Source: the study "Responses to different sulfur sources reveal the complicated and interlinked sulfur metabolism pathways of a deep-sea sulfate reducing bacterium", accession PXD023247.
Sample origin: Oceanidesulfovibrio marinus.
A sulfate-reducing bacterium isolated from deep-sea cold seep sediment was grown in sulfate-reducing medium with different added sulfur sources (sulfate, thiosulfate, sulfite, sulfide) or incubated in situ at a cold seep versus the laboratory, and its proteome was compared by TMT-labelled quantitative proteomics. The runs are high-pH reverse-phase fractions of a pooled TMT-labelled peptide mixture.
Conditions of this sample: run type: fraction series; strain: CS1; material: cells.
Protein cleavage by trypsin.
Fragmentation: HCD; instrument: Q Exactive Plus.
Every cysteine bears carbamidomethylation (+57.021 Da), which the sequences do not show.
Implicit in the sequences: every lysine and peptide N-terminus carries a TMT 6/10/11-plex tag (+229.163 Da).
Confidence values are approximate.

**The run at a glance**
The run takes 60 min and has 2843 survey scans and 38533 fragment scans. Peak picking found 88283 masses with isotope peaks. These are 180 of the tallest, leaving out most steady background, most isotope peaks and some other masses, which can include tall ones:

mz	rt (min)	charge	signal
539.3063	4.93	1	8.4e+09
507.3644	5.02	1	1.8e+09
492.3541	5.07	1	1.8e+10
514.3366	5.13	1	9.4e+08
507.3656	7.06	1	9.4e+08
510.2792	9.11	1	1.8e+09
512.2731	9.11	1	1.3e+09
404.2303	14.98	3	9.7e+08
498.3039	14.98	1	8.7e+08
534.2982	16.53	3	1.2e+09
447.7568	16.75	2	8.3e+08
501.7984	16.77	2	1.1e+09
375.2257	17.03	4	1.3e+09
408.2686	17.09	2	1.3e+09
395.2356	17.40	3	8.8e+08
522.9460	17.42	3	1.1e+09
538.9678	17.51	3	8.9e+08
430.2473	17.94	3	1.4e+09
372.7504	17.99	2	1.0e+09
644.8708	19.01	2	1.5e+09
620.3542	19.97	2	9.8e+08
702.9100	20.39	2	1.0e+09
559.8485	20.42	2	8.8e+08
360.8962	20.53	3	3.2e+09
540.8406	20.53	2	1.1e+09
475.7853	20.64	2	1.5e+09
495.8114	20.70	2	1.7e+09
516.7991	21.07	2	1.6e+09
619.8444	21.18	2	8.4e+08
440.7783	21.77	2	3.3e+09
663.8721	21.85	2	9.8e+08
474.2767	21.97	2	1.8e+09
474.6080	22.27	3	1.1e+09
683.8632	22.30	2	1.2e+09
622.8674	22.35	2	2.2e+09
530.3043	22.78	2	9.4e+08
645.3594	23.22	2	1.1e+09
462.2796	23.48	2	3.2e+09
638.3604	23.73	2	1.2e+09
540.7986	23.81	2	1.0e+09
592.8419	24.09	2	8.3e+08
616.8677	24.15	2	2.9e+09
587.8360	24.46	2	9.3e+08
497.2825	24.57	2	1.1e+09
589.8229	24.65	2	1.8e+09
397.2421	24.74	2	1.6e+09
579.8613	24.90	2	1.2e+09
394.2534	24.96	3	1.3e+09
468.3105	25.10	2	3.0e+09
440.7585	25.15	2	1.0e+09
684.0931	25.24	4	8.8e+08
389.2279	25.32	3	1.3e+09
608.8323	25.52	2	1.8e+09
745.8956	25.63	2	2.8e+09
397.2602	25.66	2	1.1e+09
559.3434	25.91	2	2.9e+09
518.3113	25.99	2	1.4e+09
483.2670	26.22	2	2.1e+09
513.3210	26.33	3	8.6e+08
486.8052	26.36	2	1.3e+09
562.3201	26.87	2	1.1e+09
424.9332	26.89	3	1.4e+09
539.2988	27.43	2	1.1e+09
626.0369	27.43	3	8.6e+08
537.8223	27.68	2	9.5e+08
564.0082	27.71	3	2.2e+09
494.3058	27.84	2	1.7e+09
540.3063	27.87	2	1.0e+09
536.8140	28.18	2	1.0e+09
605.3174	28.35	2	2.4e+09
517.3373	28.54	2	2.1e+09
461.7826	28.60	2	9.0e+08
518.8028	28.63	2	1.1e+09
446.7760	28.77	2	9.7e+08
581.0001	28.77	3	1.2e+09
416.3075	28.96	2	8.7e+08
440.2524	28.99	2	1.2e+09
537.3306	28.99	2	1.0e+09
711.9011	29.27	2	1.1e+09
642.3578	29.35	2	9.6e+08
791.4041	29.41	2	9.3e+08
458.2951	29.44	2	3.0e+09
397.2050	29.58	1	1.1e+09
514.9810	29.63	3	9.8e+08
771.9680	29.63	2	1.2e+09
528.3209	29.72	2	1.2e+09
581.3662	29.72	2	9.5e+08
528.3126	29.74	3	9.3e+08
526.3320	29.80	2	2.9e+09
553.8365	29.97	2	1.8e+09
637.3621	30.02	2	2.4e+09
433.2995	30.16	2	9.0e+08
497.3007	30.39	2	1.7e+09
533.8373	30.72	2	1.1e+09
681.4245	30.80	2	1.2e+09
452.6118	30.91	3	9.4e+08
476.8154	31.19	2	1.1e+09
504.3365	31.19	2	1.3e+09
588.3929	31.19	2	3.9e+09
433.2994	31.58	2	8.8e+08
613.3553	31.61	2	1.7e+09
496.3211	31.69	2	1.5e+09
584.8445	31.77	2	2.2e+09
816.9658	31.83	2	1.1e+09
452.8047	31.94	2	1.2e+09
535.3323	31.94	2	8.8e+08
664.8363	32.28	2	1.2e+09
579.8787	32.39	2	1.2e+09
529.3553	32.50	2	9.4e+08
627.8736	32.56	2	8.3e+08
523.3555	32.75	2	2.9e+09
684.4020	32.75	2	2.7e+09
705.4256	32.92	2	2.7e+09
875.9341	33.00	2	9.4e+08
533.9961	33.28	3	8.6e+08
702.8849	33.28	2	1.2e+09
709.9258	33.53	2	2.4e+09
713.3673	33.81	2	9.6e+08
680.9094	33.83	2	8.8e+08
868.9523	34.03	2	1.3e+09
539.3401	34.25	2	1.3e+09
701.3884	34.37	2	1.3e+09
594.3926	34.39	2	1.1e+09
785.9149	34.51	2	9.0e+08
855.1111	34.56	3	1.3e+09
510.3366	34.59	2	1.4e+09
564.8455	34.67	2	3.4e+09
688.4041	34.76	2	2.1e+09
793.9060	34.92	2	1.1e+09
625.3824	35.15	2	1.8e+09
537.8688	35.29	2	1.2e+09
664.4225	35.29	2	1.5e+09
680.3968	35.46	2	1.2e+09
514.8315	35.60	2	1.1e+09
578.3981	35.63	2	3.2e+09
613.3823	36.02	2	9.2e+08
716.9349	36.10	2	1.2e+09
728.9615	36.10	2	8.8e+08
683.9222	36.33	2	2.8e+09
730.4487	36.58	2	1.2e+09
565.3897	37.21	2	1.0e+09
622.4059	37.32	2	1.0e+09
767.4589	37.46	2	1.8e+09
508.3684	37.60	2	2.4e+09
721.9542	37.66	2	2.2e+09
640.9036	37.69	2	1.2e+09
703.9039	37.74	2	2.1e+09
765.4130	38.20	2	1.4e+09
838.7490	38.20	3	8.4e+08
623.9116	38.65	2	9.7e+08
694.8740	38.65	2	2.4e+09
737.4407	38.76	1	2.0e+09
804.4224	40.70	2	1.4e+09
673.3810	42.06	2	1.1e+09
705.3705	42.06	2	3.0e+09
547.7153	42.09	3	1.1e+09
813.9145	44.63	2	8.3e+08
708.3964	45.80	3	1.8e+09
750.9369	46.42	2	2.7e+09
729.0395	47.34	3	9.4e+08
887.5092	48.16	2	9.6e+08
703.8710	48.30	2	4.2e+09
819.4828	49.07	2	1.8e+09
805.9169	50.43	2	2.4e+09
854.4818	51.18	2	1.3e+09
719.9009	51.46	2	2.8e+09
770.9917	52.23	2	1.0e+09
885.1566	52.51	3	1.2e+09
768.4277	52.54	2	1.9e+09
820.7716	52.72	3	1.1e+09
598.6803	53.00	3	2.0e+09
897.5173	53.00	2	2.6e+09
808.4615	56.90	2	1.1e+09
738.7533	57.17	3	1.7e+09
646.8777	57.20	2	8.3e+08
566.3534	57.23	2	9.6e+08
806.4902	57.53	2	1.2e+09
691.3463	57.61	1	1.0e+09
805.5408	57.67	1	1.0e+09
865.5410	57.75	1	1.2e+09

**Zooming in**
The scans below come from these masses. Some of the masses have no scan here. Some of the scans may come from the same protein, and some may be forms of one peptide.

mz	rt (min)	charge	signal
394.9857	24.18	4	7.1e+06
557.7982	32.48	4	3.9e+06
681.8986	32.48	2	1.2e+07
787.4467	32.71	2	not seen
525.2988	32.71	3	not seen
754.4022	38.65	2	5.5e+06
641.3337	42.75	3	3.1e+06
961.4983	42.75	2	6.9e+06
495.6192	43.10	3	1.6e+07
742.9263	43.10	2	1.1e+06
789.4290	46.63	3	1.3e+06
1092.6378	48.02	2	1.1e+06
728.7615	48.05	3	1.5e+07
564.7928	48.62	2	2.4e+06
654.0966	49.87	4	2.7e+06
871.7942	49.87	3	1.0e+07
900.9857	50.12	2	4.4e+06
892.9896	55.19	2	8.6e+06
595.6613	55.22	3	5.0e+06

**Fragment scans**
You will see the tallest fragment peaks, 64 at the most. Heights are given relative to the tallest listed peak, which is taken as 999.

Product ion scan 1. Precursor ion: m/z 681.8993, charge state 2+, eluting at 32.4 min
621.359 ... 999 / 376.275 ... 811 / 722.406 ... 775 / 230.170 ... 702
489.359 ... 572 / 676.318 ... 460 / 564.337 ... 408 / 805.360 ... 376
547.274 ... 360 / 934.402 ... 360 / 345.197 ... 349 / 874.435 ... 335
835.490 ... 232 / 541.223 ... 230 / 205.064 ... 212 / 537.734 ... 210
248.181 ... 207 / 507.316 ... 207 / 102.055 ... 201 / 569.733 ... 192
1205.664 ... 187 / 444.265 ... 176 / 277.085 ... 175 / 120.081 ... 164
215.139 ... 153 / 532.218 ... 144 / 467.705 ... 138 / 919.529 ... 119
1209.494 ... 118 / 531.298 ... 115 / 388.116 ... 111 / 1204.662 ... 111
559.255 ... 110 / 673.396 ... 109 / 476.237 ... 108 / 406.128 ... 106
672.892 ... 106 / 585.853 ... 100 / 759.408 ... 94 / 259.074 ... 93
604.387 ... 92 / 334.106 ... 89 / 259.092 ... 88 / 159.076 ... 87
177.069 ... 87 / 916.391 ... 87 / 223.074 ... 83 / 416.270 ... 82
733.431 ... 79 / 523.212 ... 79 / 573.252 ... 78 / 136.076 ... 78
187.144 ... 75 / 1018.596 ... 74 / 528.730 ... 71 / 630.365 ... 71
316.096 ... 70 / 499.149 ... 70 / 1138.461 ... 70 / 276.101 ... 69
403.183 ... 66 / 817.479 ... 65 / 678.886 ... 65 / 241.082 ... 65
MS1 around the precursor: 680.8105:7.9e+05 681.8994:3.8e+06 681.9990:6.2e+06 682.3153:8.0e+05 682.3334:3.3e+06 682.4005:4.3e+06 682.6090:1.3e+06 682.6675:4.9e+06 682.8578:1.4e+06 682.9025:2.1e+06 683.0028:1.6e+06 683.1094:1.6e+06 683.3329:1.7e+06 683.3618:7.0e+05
Assigned peaks:
102.055	imm(E)
230.170	intact tag
345.197	b1
376.275	y1
416.270	a2
444.265	b2
489.359	y2
531.298	b3
604.387	y3
630.365	b4
672.892	precursor-H2O++
673.396	precursor-H2O++ isotope
733.431	y4
759.408	b5
874.435	b6
919.529	y6
1018.596	y7
Candidate: DVSVEDLK (0.99)
From: Periplasmic chaperone PpiD (DQK91_00200, A0A6P1ZM27)

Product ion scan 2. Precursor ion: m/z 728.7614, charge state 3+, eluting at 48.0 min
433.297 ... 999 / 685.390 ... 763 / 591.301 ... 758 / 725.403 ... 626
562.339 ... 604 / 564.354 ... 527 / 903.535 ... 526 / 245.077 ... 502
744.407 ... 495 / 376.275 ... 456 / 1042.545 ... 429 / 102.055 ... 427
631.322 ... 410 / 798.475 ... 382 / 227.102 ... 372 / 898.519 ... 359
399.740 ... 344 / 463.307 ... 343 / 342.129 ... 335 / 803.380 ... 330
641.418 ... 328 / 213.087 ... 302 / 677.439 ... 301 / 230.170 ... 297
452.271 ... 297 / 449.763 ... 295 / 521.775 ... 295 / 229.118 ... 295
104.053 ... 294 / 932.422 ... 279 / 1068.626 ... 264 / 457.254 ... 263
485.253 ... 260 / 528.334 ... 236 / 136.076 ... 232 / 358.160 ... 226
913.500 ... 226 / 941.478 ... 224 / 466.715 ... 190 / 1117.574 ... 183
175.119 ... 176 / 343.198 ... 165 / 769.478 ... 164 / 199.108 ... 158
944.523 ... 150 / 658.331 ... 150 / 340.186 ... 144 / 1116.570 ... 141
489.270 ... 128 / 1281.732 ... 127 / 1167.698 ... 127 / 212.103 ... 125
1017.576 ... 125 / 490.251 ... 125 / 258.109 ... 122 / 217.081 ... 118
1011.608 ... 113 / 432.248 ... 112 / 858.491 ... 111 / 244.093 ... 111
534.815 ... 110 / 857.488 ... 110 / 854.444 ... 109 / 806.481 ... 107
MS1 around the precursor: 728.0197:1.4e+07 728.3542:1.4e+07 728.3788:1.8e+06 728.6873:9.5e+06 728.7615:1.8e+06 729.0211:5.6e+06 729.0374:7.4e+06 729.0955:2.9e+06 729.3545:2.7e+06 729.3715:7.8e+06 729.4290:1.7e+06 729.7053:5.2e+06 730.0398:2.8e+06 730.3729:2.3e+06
Assigned peaks:
102.055	imm(E)
230.170	intact tag
340.186	internal PEL
376.275	y1
452.271	y6++
463.307	y2
528.334	b3
564.354	y3
641.418	b4
677.439	y4
769.478	b5
806.481	y5
898.519	b6
903.535	y6
1011.608	b7
1017.576	y7
1068.626	b8
1167.698	b9
1281.732	b10
Candidate: QGLIQELGVNPELTSK (0.99)
From: Periplasmic chaperone PpiD (DQK91_00200, A0A6P1ZM27)
Looks chimeric with: AMGPVIDEMASEYEGK/3 at m/z 729.04, with b2 432.248, y2 433.297, b3 489.270, y3 562.339, b5 685.390, y4 725.403, b6 798.475, y5 854.444, b7 913.500, y6 941.478, b8 1042.545

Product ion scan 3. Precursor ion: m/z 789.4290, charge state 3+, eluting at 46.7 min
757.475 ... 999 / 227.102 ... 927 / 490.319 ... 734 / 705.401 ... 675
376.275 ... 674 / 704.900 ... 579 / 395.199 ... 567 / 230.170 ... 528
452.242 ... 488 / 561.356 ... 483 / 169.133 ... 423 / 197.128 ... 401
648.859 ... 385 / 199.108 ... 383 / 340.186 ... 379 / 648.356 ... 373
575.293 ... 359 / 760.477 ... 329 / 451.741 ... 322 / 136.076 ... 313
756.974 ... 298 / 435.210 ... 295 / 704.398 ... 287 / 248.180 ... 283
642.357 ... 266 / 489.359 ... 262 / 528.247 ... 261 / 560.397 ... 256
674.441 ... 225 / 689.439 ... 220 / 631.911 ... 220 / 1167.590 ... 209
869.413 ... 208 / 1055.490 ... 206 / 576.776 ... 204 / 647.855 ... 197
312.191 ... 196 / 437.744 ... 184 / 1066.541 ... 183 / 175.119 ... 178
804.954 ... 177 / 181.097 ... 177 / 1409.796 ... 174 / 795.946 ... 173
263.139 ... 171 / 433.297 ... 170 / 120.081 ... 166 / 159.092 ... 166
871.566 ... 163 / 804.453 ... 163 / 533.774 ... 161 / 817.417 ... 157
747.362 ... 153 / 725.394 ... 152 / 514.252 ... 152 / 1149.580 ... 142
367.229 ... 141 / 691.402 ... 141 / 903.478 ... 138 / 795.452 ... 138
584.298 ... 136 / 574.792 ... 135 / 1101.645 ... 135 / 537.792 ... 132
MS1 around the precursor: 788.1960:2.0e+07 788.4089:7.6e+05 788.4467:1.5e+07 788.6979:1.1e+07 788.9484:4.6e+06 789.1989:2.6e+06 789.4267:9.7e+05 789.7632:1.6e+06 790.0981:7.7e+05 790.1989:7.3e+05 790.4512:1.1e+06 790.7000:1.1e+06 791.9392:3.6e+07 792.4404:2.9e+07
Assigned peaks:
159.092	imm(W)
230.170	intact tag
376.275	y1
435.210	b5++
489.359	y2
528.247	b6++
560.397	y3
576.776	b7++
689.439	y4
747.362	b11++
760.477	y5
804.954	y13-H2O++
869.413	b5
1055.490	b6
1101.645	y9
Candidate: NVHCEWPLGNGLAEALK (0.99)
From: Gfo/Idh/MocA family oxidoreductase (E8L03_03140, A0ABX6NBL5)

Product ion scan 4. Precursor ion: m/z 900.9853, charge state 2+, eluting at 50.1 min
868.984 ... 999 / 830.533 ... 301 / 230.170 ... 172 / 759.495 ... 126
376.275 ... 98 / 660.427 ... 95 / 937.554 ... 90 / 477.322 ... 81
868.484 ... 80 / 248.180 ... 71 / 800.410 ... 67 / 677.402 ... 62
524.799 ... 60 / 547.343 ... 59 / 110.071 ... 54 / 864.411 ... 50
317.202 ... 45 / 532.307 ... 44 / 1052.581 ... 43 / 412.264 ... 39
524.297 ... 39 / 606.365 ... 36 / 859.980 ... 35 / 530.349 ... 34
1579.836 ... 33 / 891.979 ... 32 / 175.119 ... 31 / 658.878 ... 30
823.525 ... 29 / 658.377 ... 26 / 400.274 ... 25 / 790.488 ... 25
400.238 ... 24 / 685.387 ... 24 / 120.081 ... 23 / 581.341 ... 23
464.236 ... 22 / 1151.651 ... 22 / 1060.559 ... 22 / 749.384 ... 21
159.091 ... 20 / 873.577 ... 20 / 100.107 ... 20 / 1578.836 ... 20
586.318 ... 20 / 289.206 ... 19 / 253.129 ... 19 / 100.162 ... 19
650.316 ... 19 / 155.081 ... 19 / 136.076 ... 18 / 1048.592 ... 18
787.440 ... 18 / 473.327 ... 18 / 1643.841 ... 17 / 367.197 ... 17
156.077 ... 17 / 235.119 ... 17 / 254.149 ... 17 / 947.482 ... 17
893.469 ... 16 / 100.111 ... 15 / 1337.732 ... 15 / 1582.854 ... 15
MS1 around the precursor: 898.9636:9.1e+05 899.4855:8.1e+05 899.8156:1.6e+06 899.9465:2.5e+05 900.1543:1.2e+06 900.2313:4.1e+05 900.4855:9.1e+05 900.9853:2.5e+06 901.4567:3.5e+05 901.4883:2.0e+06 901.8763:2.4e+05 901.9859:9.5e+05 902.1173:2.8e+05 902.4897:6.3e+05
Assigned peaks:
120.081	imm(F)
159.091	imm(W)
230.170	intact tag
289.206	a1
317.202	b1
376.275	y1
400.238	b2-CH4SO
464.236	b2
477.322	y2
586.318	b3-CH4SO
606.365	y3
650.316	b3
677.402	y4
685.387	b4-CH4SO
749.384	b4
790.488	y5
800.410	b5-CH4SO
864.411	b5
868.984	precursor-CH4SO++
891.979	precursor-H2O++
937.554	y6
947.482	b6-CH4SO
1052.581	y7
1060.559	b7-CH4SO
1151.651	y8
1337.732	y9
Candidate: SM[Oxidation]WVDFIAETK (0.99)
From: Periplasmic chaperone PpiD (DQK91_00200, A0A6P1ZM27)

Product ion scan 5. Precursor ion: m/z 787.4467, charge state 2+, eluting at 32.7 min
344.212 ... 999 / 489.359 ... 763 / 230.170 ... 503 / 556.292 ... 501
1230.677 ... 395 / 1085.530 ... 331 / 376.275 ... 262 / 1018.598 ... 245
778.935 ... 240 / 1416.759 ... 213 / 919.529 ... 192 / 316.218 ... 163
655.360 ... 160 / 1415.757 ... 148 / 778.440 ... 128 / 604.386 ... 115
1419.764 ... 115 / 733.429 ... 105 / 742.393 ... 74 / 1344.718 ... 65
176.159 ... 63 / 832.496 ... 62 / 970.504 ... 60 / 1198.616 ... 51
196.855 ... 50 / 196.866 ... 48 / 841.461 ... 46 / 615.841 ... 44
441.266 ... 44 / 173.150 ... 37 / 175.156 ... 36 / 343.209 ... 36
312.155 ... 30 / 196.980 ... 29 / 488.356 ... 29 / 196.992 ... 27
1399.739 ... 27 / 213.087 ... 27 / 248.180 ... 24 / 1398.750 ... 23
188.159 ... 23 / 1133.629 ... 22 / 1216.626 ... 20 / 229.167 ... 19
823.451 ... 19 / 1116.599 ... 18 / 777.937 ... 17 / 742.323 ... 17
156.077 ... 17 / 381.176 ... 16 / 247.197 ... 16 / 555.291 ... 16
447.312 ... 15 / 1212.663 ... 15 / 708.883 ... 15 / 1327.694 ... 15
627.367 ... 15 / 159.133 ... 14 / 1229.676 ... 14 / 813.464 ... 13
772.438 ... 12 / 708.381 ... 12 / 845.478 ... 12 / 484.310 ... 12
Compared with scan 1, this peptide measures about 211.09 Da heavier. Recurring here: scan 1's y1, y2, y3, y4, y6 and y7. Shifted by that mass: scan 1's b1 to 556.292 (b3 here), b2 to 655.360 (b4 here), b3 to 742.393 (b5 here), b4 to 841.461 (b6 here), b5 to 970.504 (b7 here).
Assigned peaks:
213.087	internal PD
230.170	intact tag
312.155	internal PDV
316.218	a1
344.212	b1
376.275	y1
441.266	b2
489.359	y2
556.292	b3
604.386	y3
615.841	y9++
627.367	a4
655.360	b4
733.429	y4
742.393	b5
778.440	precursor-H2O++
778.935	precursor-NH3++
813.464	a6
823.451	b6-H2O
832.496	y5
841.461	b6
919.529	y6
970.504	b7
1018.598	y7
1085.530	b8
1116.599	y8-NH3
1133.629	y8
1198.616	b9
1212.663	y9-H2O
1230.677	y9
Candidate: NPDVSVEDLK (0.99)
From: Periplasmic chaperone PpiD (DQK91_00200, A0A6P1ZM27)

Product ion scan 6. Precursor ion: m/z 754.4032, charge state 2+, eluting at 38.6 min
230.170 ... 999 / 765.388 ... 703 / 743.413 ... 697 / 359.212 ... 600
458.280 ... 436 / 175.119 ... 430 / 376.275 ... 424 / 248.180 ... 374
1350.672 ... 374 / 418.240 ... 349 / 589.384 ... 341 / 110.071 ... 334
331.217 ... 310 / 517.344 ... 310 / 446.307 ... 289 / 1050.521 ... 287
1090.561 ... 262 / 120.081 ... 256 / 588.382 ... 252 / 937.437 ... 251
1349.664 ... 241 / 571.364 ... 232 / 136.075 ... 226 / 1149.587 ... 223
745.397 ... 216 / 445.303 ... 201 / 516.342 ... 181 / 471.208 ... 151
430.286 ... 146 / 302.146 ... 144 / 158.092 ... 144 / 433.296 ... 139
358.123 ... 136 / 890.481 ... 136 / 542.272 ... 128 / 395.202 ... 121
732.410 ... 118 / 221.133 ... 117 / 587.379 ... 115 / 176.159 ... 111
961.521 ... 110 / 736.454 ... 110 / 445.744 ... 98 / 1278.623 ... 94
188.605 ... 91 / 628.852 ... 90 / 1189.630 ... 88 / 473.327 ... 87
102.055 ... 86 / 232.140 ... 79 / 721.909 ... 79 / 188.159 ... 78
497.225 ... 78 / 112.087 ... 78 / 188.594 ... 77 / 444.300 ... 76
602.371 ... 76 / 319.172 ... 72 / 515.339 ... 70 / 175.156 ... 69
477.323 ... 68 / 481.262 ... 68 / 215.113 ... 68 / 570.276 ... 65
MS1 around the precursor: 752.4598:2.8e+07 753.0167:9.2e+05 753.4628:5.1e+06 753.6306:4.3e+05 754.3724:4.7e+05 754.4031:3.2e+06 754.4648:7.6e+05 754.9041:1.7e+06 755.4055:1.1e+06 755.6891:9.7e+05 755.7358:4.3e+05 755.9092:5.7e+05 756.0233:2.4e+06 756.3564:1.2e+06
Assigned peaks:
102.055	imm(E)
112.087	imm(R-NH3)
120.081	imm(F)
158.092	y1-NH3
175.119	y1
215.113	y2-NH3
230.170	intact tag
232.140	y2
302.146	y3-NH3
319.172	y3
331.217	a1
359.212	b1
418.240	y4
430.286	a2
458.280	b2
571.364	b3
743.413	b5
745.397	precursor-H2O++
765.388	y7
890.481	b6
937.437	y9
961.521	b7
1050.521	y10
1090.561	b8
1149.587	y11
1189.630	b9
Candidate: EVLGDFAEVSGR (0.99)
From: Gfo/Idh/MocA family oxidoreductase (E8L03_03140, A0ABX6NBL5)

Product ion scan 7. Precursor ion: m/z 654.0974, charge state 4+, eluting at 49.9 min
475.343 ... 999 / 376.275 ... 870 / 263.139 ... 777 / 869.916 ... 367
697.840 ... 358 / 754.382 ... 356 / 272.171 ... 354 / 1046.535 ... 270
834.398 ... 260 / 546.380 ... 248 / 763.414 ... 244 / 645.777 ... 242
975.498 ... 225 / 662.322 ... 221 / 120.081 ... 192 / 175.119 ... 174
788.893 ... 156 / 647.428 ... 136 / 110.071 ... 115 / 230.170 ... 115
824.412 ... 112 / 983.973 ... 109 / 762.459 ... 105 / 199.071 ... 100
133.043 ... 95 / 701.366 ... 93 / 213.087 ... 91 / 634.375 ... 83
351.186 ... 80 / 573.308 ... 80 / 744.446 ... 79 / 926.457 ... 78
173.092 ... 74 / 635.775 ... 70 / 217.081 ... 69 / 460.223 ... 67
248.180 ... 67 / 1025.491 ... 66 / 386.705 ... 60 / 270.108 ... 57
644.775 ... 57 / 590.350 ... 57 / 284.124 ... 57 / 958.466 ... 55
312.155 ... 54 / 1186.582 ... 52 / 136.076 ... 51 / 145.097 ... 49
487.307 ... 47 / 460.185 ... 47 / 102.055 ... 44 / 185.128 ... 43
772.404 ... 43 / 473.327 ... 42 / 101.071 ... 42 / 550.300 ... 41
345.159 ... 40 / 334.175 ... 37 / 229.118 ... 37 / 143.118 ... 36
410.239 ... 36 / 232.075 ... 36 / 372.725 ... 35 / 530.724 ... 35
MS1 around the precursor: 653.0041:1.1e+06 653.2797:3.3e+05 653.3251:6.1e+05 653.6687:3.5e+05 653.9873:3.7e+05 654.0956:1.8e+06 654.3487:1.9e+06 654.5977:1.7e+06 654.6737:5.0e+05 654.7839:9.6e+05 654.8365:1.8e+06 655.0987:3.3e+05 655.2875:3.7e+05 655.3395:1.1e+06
Assigned peaks:
101.071	imm(Q)
102.055	imm(E)
110.071	imm(H)
133.043	imm(C(cam))
145.097	internal TA-CO
173.092	internal TA
185.128	internal AI
199.071	internal DT-H2O
217.081	internal DT
229.118	internal DL
230.170	intact tag
232.075	internal CA
345.159	internal AIC
372.725	y5-H2O++
376.275	y1
460.185	internal CALD
460.223	b2
475.343	y2
546.380	y3
573.308	b3
647.428	y4
662.322	b10++
697.840	b11++
701.366	b4
744.446	y5-H2O
754.382	b12++
762.459	y5
772.404	b5
834.398	b13++
869.916	b14++
926.457	b15++
958.466	b7
983.973	b16++
1025.491	b17-H2O++
1186.582	b9
Candidate: DDLQAGEVEHAICALDTAVK (0.99)
From: Cation transporter (DQK91_01075, A0A6P1ZMJ0)

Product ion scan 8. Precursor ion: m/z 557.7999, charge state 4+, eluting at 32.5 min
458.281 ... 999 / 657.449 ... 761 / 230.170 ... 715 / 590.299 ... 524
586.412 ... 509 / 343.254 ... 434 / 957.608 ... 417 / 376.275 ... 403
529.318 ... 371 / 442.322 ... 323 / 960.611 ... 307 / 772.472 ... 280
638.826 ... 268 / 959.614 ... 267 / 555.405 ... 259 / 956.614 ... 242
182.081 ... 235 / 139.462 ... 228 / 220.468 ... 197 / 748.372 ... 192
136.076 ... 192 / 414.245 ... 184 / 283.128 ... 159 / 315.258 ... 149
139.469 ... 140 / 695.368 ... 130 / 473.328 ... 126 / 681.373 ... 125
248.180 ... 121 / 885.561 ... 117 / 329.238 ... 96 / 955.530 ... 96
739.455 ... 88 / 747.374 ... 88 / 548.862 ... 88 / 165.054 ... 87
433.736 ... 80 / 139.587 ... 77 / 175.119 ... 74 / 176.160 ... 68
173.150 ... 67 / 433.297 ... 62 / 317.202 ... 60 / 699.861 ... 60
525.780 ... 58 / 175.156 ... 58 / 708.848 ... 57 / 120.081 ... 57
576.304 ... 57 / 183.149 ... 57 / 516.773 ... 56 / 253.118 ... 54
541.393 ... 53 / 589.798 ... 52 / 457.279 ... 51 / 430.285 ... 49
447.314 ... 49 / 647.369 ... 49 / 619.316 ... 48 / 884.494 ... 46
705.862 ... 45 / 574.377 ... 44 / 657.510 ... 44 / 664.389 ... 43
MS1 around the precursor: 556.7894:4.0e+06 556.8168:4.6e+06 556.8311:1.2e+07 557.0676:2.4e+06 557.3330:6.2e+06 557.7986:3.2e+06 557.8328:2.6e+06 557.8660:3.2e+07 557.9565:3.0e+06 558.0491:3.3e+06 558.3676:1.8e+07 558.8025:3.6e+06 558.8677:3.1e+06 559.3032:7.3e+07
Assigned peaks:
175.119	y1
230.170	intact tag
329.238	b1
414.245	y4
442.322	b2
555.405	b3
664.389	y6
708.848	y12++
Candidate: VLLPCVEEEHEHIPAAR (0.90)
From: histidine kinase (E8L03_11940, A0ABX6NG54)

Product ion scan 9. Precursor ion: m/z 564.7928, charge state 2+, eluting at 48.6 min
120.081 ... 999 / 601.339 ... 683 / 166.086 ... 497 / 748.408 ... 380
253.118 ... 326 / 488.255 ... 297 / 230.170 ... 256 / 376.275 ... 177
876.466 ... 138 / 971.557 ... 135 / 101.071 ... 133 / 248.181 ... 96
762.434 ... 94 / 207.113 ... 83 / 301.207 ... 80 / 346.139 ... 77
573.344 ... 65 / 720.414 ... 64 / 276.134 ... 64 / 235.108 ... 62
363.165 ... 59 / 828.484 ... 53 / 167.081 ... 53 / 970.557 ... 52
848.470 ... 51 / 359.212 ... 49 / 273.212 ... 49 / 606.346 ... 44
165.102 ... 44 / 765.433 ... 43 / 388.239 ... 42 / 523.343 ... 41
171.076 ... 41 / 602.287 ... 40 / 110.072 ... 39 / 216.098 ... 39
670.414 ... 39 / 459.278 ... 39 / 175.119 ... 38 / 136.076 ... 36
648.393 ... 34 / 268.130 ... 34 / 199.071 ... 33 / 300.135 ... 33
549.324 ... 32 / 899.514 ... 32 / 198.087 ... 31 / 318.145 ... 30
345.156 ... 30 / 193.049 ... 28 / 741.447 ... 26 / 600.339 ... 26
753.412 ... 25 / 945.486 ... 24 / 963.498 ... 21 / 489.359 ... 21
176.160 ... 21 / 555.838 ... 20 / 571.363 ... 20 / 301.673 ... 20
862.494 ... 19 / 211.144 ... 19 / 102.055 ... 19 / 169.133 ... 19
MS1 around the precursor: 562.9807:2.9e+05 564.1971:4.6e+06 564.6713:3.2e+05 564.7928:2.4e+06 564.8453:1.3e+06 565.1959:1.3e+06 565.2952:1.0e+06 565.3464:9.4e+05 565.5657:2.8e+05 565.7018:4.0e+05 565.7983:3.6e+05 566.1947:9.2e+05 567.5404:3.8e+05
Assigned peaks:
101.071	imm(Q)
102.055	imm(E)
120.081	imm(F)
166.086	y1
198.087	internal QS-H2O
216.098	internal QS
230.170	intact tag
235.108	y2-H2O
253.118	y2
276.134	internal FQ
359.212	b1
363.165	y3-H2O
488.255	b2
573.344	a3
601.339	b3
720.414	a4
748.408	b4
848.470	a5
876.466	b5
945.486	b6-H2O
963.498	b6
Candidate: EELFQSF (0.98)
From: Periplasmic chaperone PpiD (DQK91_00200, A0A6P1ZM27)

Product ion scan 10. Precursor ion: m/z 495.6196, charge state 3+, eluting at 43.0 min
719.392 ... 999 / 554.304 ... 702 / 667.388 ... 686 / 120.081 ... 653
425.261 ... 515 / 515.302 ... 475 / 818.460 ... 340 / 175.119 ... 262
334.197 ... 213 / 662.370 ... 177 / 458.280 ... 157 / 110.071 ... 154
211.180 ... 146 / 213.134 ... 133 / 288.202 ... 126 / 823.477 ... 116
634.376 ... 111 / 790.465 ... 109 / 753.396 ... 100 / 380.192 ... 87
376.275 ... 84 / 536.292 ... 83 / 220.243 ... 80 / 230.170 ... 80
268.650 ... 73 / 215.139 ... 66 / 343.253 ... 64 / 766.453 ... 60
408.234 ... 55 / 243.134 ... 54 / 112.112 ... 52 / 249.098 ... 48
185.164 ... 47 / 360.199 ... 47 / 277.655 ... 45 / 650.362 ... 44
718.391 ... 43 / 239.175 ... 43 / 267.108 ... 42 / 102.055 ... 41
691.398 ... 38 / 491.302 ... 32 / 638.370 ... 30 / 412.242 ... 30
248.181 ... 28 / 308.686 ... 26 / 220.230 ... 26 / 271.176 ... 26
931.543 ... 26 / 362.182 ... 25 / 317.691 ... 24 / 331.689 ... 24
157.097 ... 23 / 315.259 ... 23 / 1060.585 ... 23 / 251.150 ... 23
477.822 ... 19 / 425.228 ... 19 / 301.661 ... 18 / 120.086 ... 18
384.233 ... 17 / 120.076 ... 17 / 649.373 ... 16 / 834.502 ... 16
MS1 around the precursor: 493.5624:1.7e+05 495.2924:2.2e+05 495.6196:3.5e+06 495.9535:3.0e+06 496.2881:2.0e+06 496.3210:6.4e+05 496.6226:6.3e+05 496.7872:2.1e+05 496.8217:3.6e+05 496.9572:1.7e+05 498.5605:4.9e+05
Assigned peaks:
102.055	imm(E)
110.071	imm(H)
120.081	imm(F)
157.097	internal GV
175.119	y1
213.134	y3++
215.139	internal IE-CO
230.170	intact tag
243.134	internal IE
249.098	internal EH-H2O
251.150	internal HI
267.108	internal EH
268.650	y4-H2O++
271.176	y2-NH3
277.655	y4++
288.202	y2
315.259	a1
334.197	y5++
343.253	b1
362.182	internal IEH-H2O
380.192	internal IEH
408.234	y3-NH3
412.242	y7++
425.261	y3
458.280	b2
515.302	b3
536.292	y4-H2O
554.304	y4
634.376	a4
649.373	y5-H2O
650.362	y5-NH3
662.370	b4
667.388	y5
691.398	a5
719.392	b5
766.453	y6
790.465	a6
818.460	b6
823.477	y7
931.543	b7
1060.585	b8
Candidate: LDGFGVIEHIR (0.99)
From: Fused response regulator/phosphatase (E8L03_07805, A0ABX6NE20)

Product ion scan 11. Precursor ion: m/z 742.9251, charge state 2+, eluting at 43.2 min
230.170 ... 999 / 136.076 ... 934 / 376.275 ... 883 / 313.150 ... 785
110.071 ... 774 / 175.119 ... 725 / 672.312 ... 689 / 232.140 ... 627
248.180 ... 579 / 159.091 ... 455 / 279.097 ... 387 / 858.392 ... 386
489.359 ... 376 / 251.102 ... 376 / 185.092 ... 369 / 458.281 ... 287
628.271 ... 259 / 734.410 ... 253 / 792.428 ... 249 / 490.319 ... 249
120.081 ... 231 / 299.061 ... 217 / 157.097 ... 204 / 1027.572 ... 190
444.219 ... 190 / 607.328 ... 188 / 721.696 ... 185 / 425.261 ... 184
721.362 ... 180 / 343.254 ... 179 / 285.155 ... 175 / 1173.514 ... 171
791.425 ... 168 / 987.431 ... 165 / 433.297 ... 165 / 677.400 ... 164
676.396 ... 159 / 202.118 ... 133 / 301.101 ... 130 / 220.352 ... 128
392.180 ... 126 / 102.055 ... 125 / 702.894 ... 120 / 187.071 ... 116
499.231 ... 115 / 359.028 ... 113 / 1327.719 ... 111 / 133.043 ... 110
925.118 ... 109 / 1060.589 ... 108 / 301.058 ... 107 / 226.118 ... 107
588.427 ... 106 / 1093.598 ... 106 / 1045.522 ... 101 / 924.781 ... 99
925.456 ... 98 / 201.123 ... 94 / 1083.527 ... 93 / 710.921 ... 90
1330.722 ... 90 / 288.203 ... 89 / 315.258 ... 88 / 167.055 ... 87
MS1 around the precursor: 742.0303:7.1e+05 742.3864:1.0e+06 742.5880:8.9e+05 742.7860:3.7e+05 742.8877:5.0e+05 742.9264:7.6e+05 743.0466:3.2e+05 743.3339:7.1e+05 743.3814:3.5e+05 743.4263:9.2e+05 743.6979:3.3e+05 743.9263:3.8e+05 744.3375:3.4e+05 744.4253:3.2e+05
Same neutral mass as scan 10, at another charge and at about the same time. Recurring here: that scan's b1, b2, b8, y1, y2 and y3.
Assigned peaks:
102.055	imm(E)
110.071	imm(H)
120.081	imm(F)
175.119	y1
230.170	intact tag
288.203	y2
315.258	a1
343.254	b1
425.261	y3
458.281	b2
734.410	precursor-NH3++
1027.572	y9
1060.589	b8
Candidate: LDGFGVIEHIR (0.99)
From: Fused response regulator/phosphatase (E8L03_07805, A0ABX6NE20)

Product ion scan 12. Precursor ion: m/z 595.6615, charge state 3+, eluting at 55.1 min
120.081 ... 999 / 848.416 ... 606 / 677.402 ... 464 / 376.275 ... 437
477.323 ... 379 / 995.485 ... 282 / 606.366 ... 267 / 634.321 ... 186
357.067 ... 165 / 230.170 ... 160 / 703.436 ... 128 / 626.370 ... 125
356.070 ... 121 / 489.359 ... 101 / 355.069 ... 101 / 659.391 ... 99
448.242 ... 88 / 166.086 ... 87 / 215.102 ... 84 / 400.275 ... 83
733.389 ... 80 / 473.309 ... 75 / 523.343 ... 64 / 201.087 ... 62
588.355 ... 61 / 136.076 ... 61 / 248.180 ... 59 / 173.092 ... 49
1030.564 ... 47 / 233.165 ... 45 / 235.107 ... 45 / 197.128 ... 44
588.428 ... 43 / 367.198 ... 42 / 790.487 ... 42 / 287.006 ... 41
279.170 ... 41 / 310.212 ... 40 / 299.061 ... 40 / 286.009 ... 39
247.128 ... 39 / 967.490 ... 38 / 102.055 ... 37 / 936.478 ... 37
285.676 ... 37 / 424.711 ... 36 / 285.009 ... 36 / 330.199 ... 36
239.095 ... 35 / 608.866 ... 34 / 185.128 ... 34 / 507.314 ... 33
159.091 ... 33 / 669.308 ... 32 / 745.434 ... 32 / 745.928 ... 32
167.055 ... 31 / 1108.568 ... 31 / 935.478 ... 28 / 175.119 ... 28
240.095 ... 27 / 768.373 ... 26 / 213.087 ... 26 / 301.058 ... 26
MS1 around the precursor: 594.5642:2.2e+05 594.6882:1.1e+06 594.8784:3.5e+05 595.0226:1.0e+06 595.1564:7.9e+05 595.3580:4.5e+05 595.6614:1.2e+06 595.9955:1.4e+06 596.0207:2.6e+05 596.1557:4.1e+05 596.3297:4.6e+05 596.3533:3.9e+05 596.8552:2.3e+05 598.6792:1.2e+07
Compared with scan 4, the neutral mass is about 15.99 Da lighter. Recurring here: scan 4's y1, y2, y3, y4 and y5. Moved by the same mass: scan 4's b2 to 448.242, b3 to 634.321, b4 to 733.389, b5 to 848.416.
Assigned peaks:
102.055	imm(E)
120.081	imm(F)
159.091	imm(W)
173.092	internal AE-CO
185.128	internal IA
201.087	internal AE
215.102	internal VD
230.170	intact tag
330.199	y4-H2O++
376.275	y1
448.242	b2
477.323	y2
588.355	y3-H2O
606.366	y3
634.321	b3
659.391	y4-H2O
677.402	y4
733.389	b4
790.487	y5
848.416	b5
967.490	a6
995.485	b6
1108.568	b7
Candidate: SMWVDFIAETK (0.99)
From: Periplasmic chaperone PpiD (DQK91_00200, A0A6P1ZM27)

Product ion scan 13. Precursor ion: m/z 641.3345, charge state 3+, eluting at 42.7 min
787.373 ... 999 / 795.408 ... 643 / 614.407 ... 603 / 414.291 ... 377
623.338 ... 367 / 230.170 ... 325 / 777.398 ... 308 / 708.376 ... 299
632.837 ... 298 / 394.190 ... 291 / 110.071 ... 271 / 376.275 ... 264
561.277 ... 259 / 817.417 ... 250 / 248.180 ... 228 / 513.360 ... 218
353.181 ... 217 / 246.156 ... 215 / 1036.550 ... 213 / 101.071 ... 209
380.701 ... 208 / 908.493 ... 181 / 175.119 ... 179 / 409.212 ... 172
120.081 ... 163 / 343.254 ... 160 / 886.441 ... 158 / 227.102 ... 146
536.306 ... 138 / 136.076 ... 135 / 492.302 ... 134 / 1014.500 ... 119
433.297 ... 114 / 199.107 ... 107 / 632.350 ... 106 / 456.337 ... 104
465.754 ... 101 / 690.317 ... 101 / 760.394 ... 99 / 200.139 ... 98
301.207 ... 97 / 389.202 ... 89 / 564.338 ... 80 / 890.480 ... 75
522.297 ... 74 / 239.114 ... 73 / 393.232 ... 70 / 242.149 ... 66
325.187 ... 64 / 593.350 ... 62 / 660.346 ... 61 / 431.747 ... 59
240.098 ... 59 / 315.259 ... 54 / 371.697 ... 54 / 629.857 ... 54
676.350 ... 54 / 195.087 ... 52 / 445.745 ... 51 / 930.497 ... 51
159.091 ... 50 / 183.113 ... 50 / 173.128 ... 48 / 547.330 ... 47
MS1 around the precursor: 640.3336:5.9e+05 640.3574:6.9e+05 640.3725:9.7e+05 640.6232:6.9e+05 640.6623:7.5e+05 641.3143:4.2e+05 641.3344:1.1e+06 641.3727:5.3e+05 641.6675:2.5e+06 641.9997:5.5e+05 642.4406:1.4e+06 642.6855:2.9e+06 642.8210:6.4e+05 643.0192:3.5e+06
Assigned peaks:
101.071	imm(Q)
136.076	imm(Y)
159.091	imm(W)
175.119	y1
199.107	internal PE-CO
227.102	internal PE
230.170	intact tag
242.149	internal IQ
246.156	y2
325.187	internal QVP
393.232	b1
394.190	y6++
492.302	b2
561.277	y4
593.350	b3
690.317	y5
708.376	b4
777.398	b5-H2O
787.373	y6
795.408	b5
886.441	y7
890.480	b6-H2O
908.493	b6
1014.500	y8
1036.550	b7
Candidate: YVTDSIQVPEWEAR (0.99)
From: Periplasmic chaperone PpiD (DQK91_00200, A0A6P1ZM27)

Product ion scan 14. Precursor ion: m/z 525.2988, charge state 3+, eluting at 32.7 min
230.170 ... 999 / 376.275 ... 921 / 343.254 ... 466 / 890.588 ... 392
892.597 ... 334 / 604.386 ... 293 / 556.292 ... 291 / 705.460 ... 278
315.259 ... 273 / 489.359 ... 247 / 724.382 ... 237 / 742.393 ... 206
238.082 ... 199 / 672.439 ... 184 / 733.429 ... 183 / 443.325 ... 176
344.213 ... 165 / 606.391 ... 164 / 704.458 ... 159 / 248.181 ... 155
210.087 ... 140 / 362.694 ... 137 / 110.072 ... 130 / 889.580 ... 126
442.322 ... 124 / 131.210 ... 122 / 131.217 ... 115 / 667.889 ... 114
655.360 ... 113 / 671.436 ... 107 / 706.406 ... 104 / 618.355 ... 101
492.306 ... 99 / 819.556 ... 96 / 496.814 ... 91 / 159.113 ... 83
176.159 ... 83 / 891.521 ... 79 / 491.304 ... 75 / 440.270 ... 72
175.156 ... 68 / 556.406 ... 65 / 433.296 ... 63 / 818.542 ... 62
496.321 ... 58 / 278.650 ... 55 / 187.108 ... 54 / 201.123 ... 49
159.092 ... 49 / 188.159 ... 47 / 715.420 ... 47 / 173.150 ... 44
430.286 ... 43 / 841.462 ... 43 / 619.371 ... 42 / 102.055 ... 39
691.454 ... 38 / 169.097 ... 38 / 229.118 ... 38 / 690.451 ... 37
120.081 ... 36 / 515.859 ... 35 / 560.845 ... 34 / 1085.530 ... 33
The same neutral mass as scan 5, at another charge and at about the same time. The peaks in common include scan 5's b4, b5, b6, b8, y1, y2, y3 and y4.
Assigned peaks:
102.055	imm(E)
230.170	intact tag
344.213	b1
376.275	y1
489.359	y2
556.292	b3
604.386	y3
655.360	b4
715.420	y4-H2O
724.382	b5-H2O
733.429	y4
742.393	b5
841.462	b6
1085.530	b8
Candidate: NPDVSVEDLK (0.99)
From: Periplasmic chaperone PpiD (DQK91_00200, A0A6P1ZM27)

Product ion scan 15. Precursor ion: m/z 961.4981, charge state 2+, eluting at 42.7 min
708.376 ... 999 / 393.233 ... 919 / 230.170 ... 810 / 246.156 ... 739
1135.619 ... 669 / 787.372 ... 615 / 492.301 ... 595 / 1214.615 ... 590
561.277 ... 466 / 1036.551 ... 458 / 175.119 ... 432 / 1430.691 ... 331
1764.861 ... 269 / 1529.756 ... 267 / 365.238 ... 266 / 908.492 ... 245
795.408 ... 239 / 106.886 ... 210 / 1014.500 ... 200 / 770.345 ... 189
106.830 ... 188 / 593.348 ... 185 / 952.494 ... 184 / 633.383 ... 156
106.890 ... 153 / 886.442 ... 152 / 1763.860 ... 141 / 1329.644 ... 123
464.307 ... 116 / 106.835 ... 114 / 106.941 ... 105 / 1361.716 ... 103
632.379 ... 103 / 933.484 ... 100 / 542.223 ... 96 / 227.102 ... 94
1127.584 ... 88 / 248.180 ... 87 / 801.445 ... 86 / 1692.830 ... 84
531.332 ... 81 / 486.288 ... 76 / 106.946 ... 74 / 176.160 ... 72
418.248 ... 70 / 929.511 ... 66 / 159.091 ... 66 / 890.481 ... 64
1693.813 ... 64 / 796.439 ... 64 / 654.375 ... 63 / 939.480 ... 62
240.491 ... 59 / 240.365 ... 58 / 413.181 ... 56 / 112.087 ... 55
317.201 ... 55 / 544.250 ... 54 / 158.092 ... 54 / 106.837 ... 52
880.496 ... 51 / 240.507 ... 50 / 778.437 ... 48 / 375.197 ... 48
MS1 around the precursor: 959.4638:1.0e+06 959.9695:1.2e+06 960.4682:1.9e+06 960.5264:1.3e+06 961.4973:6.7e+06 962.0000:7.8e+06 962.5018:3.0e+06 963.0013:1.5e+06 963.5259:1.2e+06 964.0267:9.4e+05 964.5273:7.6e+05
The same neutral mass as scan 13, at another charge and at about the same time. Shared peaks include scan 13's b6, b7, y1, y2, y4, y6, y7 and y8.
Assigned peaks:
112.087	imm(R-NH3)
158.092	y1-NH3
159.091	imm(W)
175.119	y1
227.102	internal PE
230.170	intact tag
246.156	y2
365.238	a1
375.197	y3
393.233	b1
413.181	internal PEW
464.307	a2
492.301	b2
542.223	internal PEWE
544.250	y4-NH3
561.277	y4
593.348	b3
708.376	b4
770.345	y6-NH3
787.372	y6
795.408	b5
880.496	a6
886.442	y7
890.481	b6-H2O
908.492	b6
952.494	precursor-H2O++
1014.500	y8
1036.551	b7
1127.584	y9
1135.619	b8
1214.615	y10
1329.644	y11
1361.716	b10
1430.691	y12
1529.756	y13
Candidate: YVTDSIQVPEWEAR (0.99)
From: Periplasmic chaperone PpiD (DQK91_00200, A0A6P1ZM27)

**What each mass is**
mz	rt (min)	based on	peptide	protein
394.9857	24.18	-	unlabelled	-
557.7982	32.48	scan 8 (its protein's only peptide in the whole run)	VLLPCVEEEHEHIPAAR	histidine kinase (A0ABX6NG54) (rests on one peptide)
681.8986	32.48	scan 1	DVSVEDLK	Periplasmic chaperone PpiD (A0A6P1ZM27)
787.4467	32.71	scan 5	NPDVSVEDLK	Periplasmic chaperone PpiD (A0A6P1ZM27)
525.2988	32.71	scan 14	NPDVSVEDLK	Periplasmic chaperone PpiD (A0A6P1ZM27)
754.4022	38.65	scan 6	EVLGDFAEVSGR	Gfo/Idh/MocA family oxidoreductase (A0ABX6NBL5)
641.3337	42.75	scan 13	YVTDSIQVPEWEAR	Periplasmic chaperone PpiD (A0A6P1ZM27)
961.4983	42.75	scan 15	YVTDSIQVPEWEAR	Periplasmic chaperone PpiD (A0A6P1ZM27)
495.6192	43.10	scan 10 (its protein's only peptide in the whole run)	LDGFGVIEHIR	Fused response regulator/phosphatase (A0ABX6NE20) (rests on one peptide)
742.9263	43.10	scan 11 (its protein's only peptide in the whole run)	LDGFGVIEHIR	Fused response regulator/phosphatase (A0ABX6NE20) (rests on one peptide)
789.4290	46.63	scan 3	NVHCEWPLGNGLAEALK	Gfo/Idh/MocA family oxidoreductase (A0ABX6NBL5)
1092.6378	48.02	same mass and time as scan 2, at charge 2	QGLIQELGVNPELTSK	Periplasmic chaperone PpiD (A0A6P1ZM27)
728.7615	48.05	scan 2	QGLIQELGVNPELTSK	Periplasmic chaperone PpiD (A0A6P1ZM27)
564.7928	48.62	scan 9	EELFQSF	Periplasmic chaperone PpiD (A0A6P1ZM27)
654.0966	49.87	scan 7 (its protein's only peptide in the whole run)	DDLQAGEVEHAICALDTAVK	Cation transporter (A0A6P1ZMJ0) (rests on one peptide)
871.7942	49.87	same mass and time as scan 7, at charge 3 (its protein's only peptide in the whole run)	DDLQAGEVEHAICALDTAVK	Cation transporter (A0A6P1ZMJ0) (rests on one peptide)
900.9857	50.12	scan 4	SM[Oxidation]WVDFIAETK	Periplasmic chaperone PpiD (A0A6P1ZM27)
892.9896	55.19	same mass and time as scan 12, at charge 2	SMWVDFIAETK	Periplasmic chaperone PpiD (A0A6P1ZM27)
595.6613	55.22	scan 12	SMWVDFIAETK	Periplasmic chaperone PpiD (A0A6P1ZM27)

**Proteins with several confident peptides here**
- Scans 1, 2, 4, 5, 9, 12, 13, 14 and 15: 6 peptides of Periplasmic chaperone PpiD (DQK91_00200, A0A6P1ZM27). These scans cover residues 69-78, 164-177, 537-552, 593-603 and 605-611 of its 630 residues.
- Scans 3 and 6: 2 peptides of Gfo/Idh/MocA family oxidoreductase (E8L03_03140, A0ABX6NBL5). These scans cover residues 98-114 and 199-210 of its 364 residues.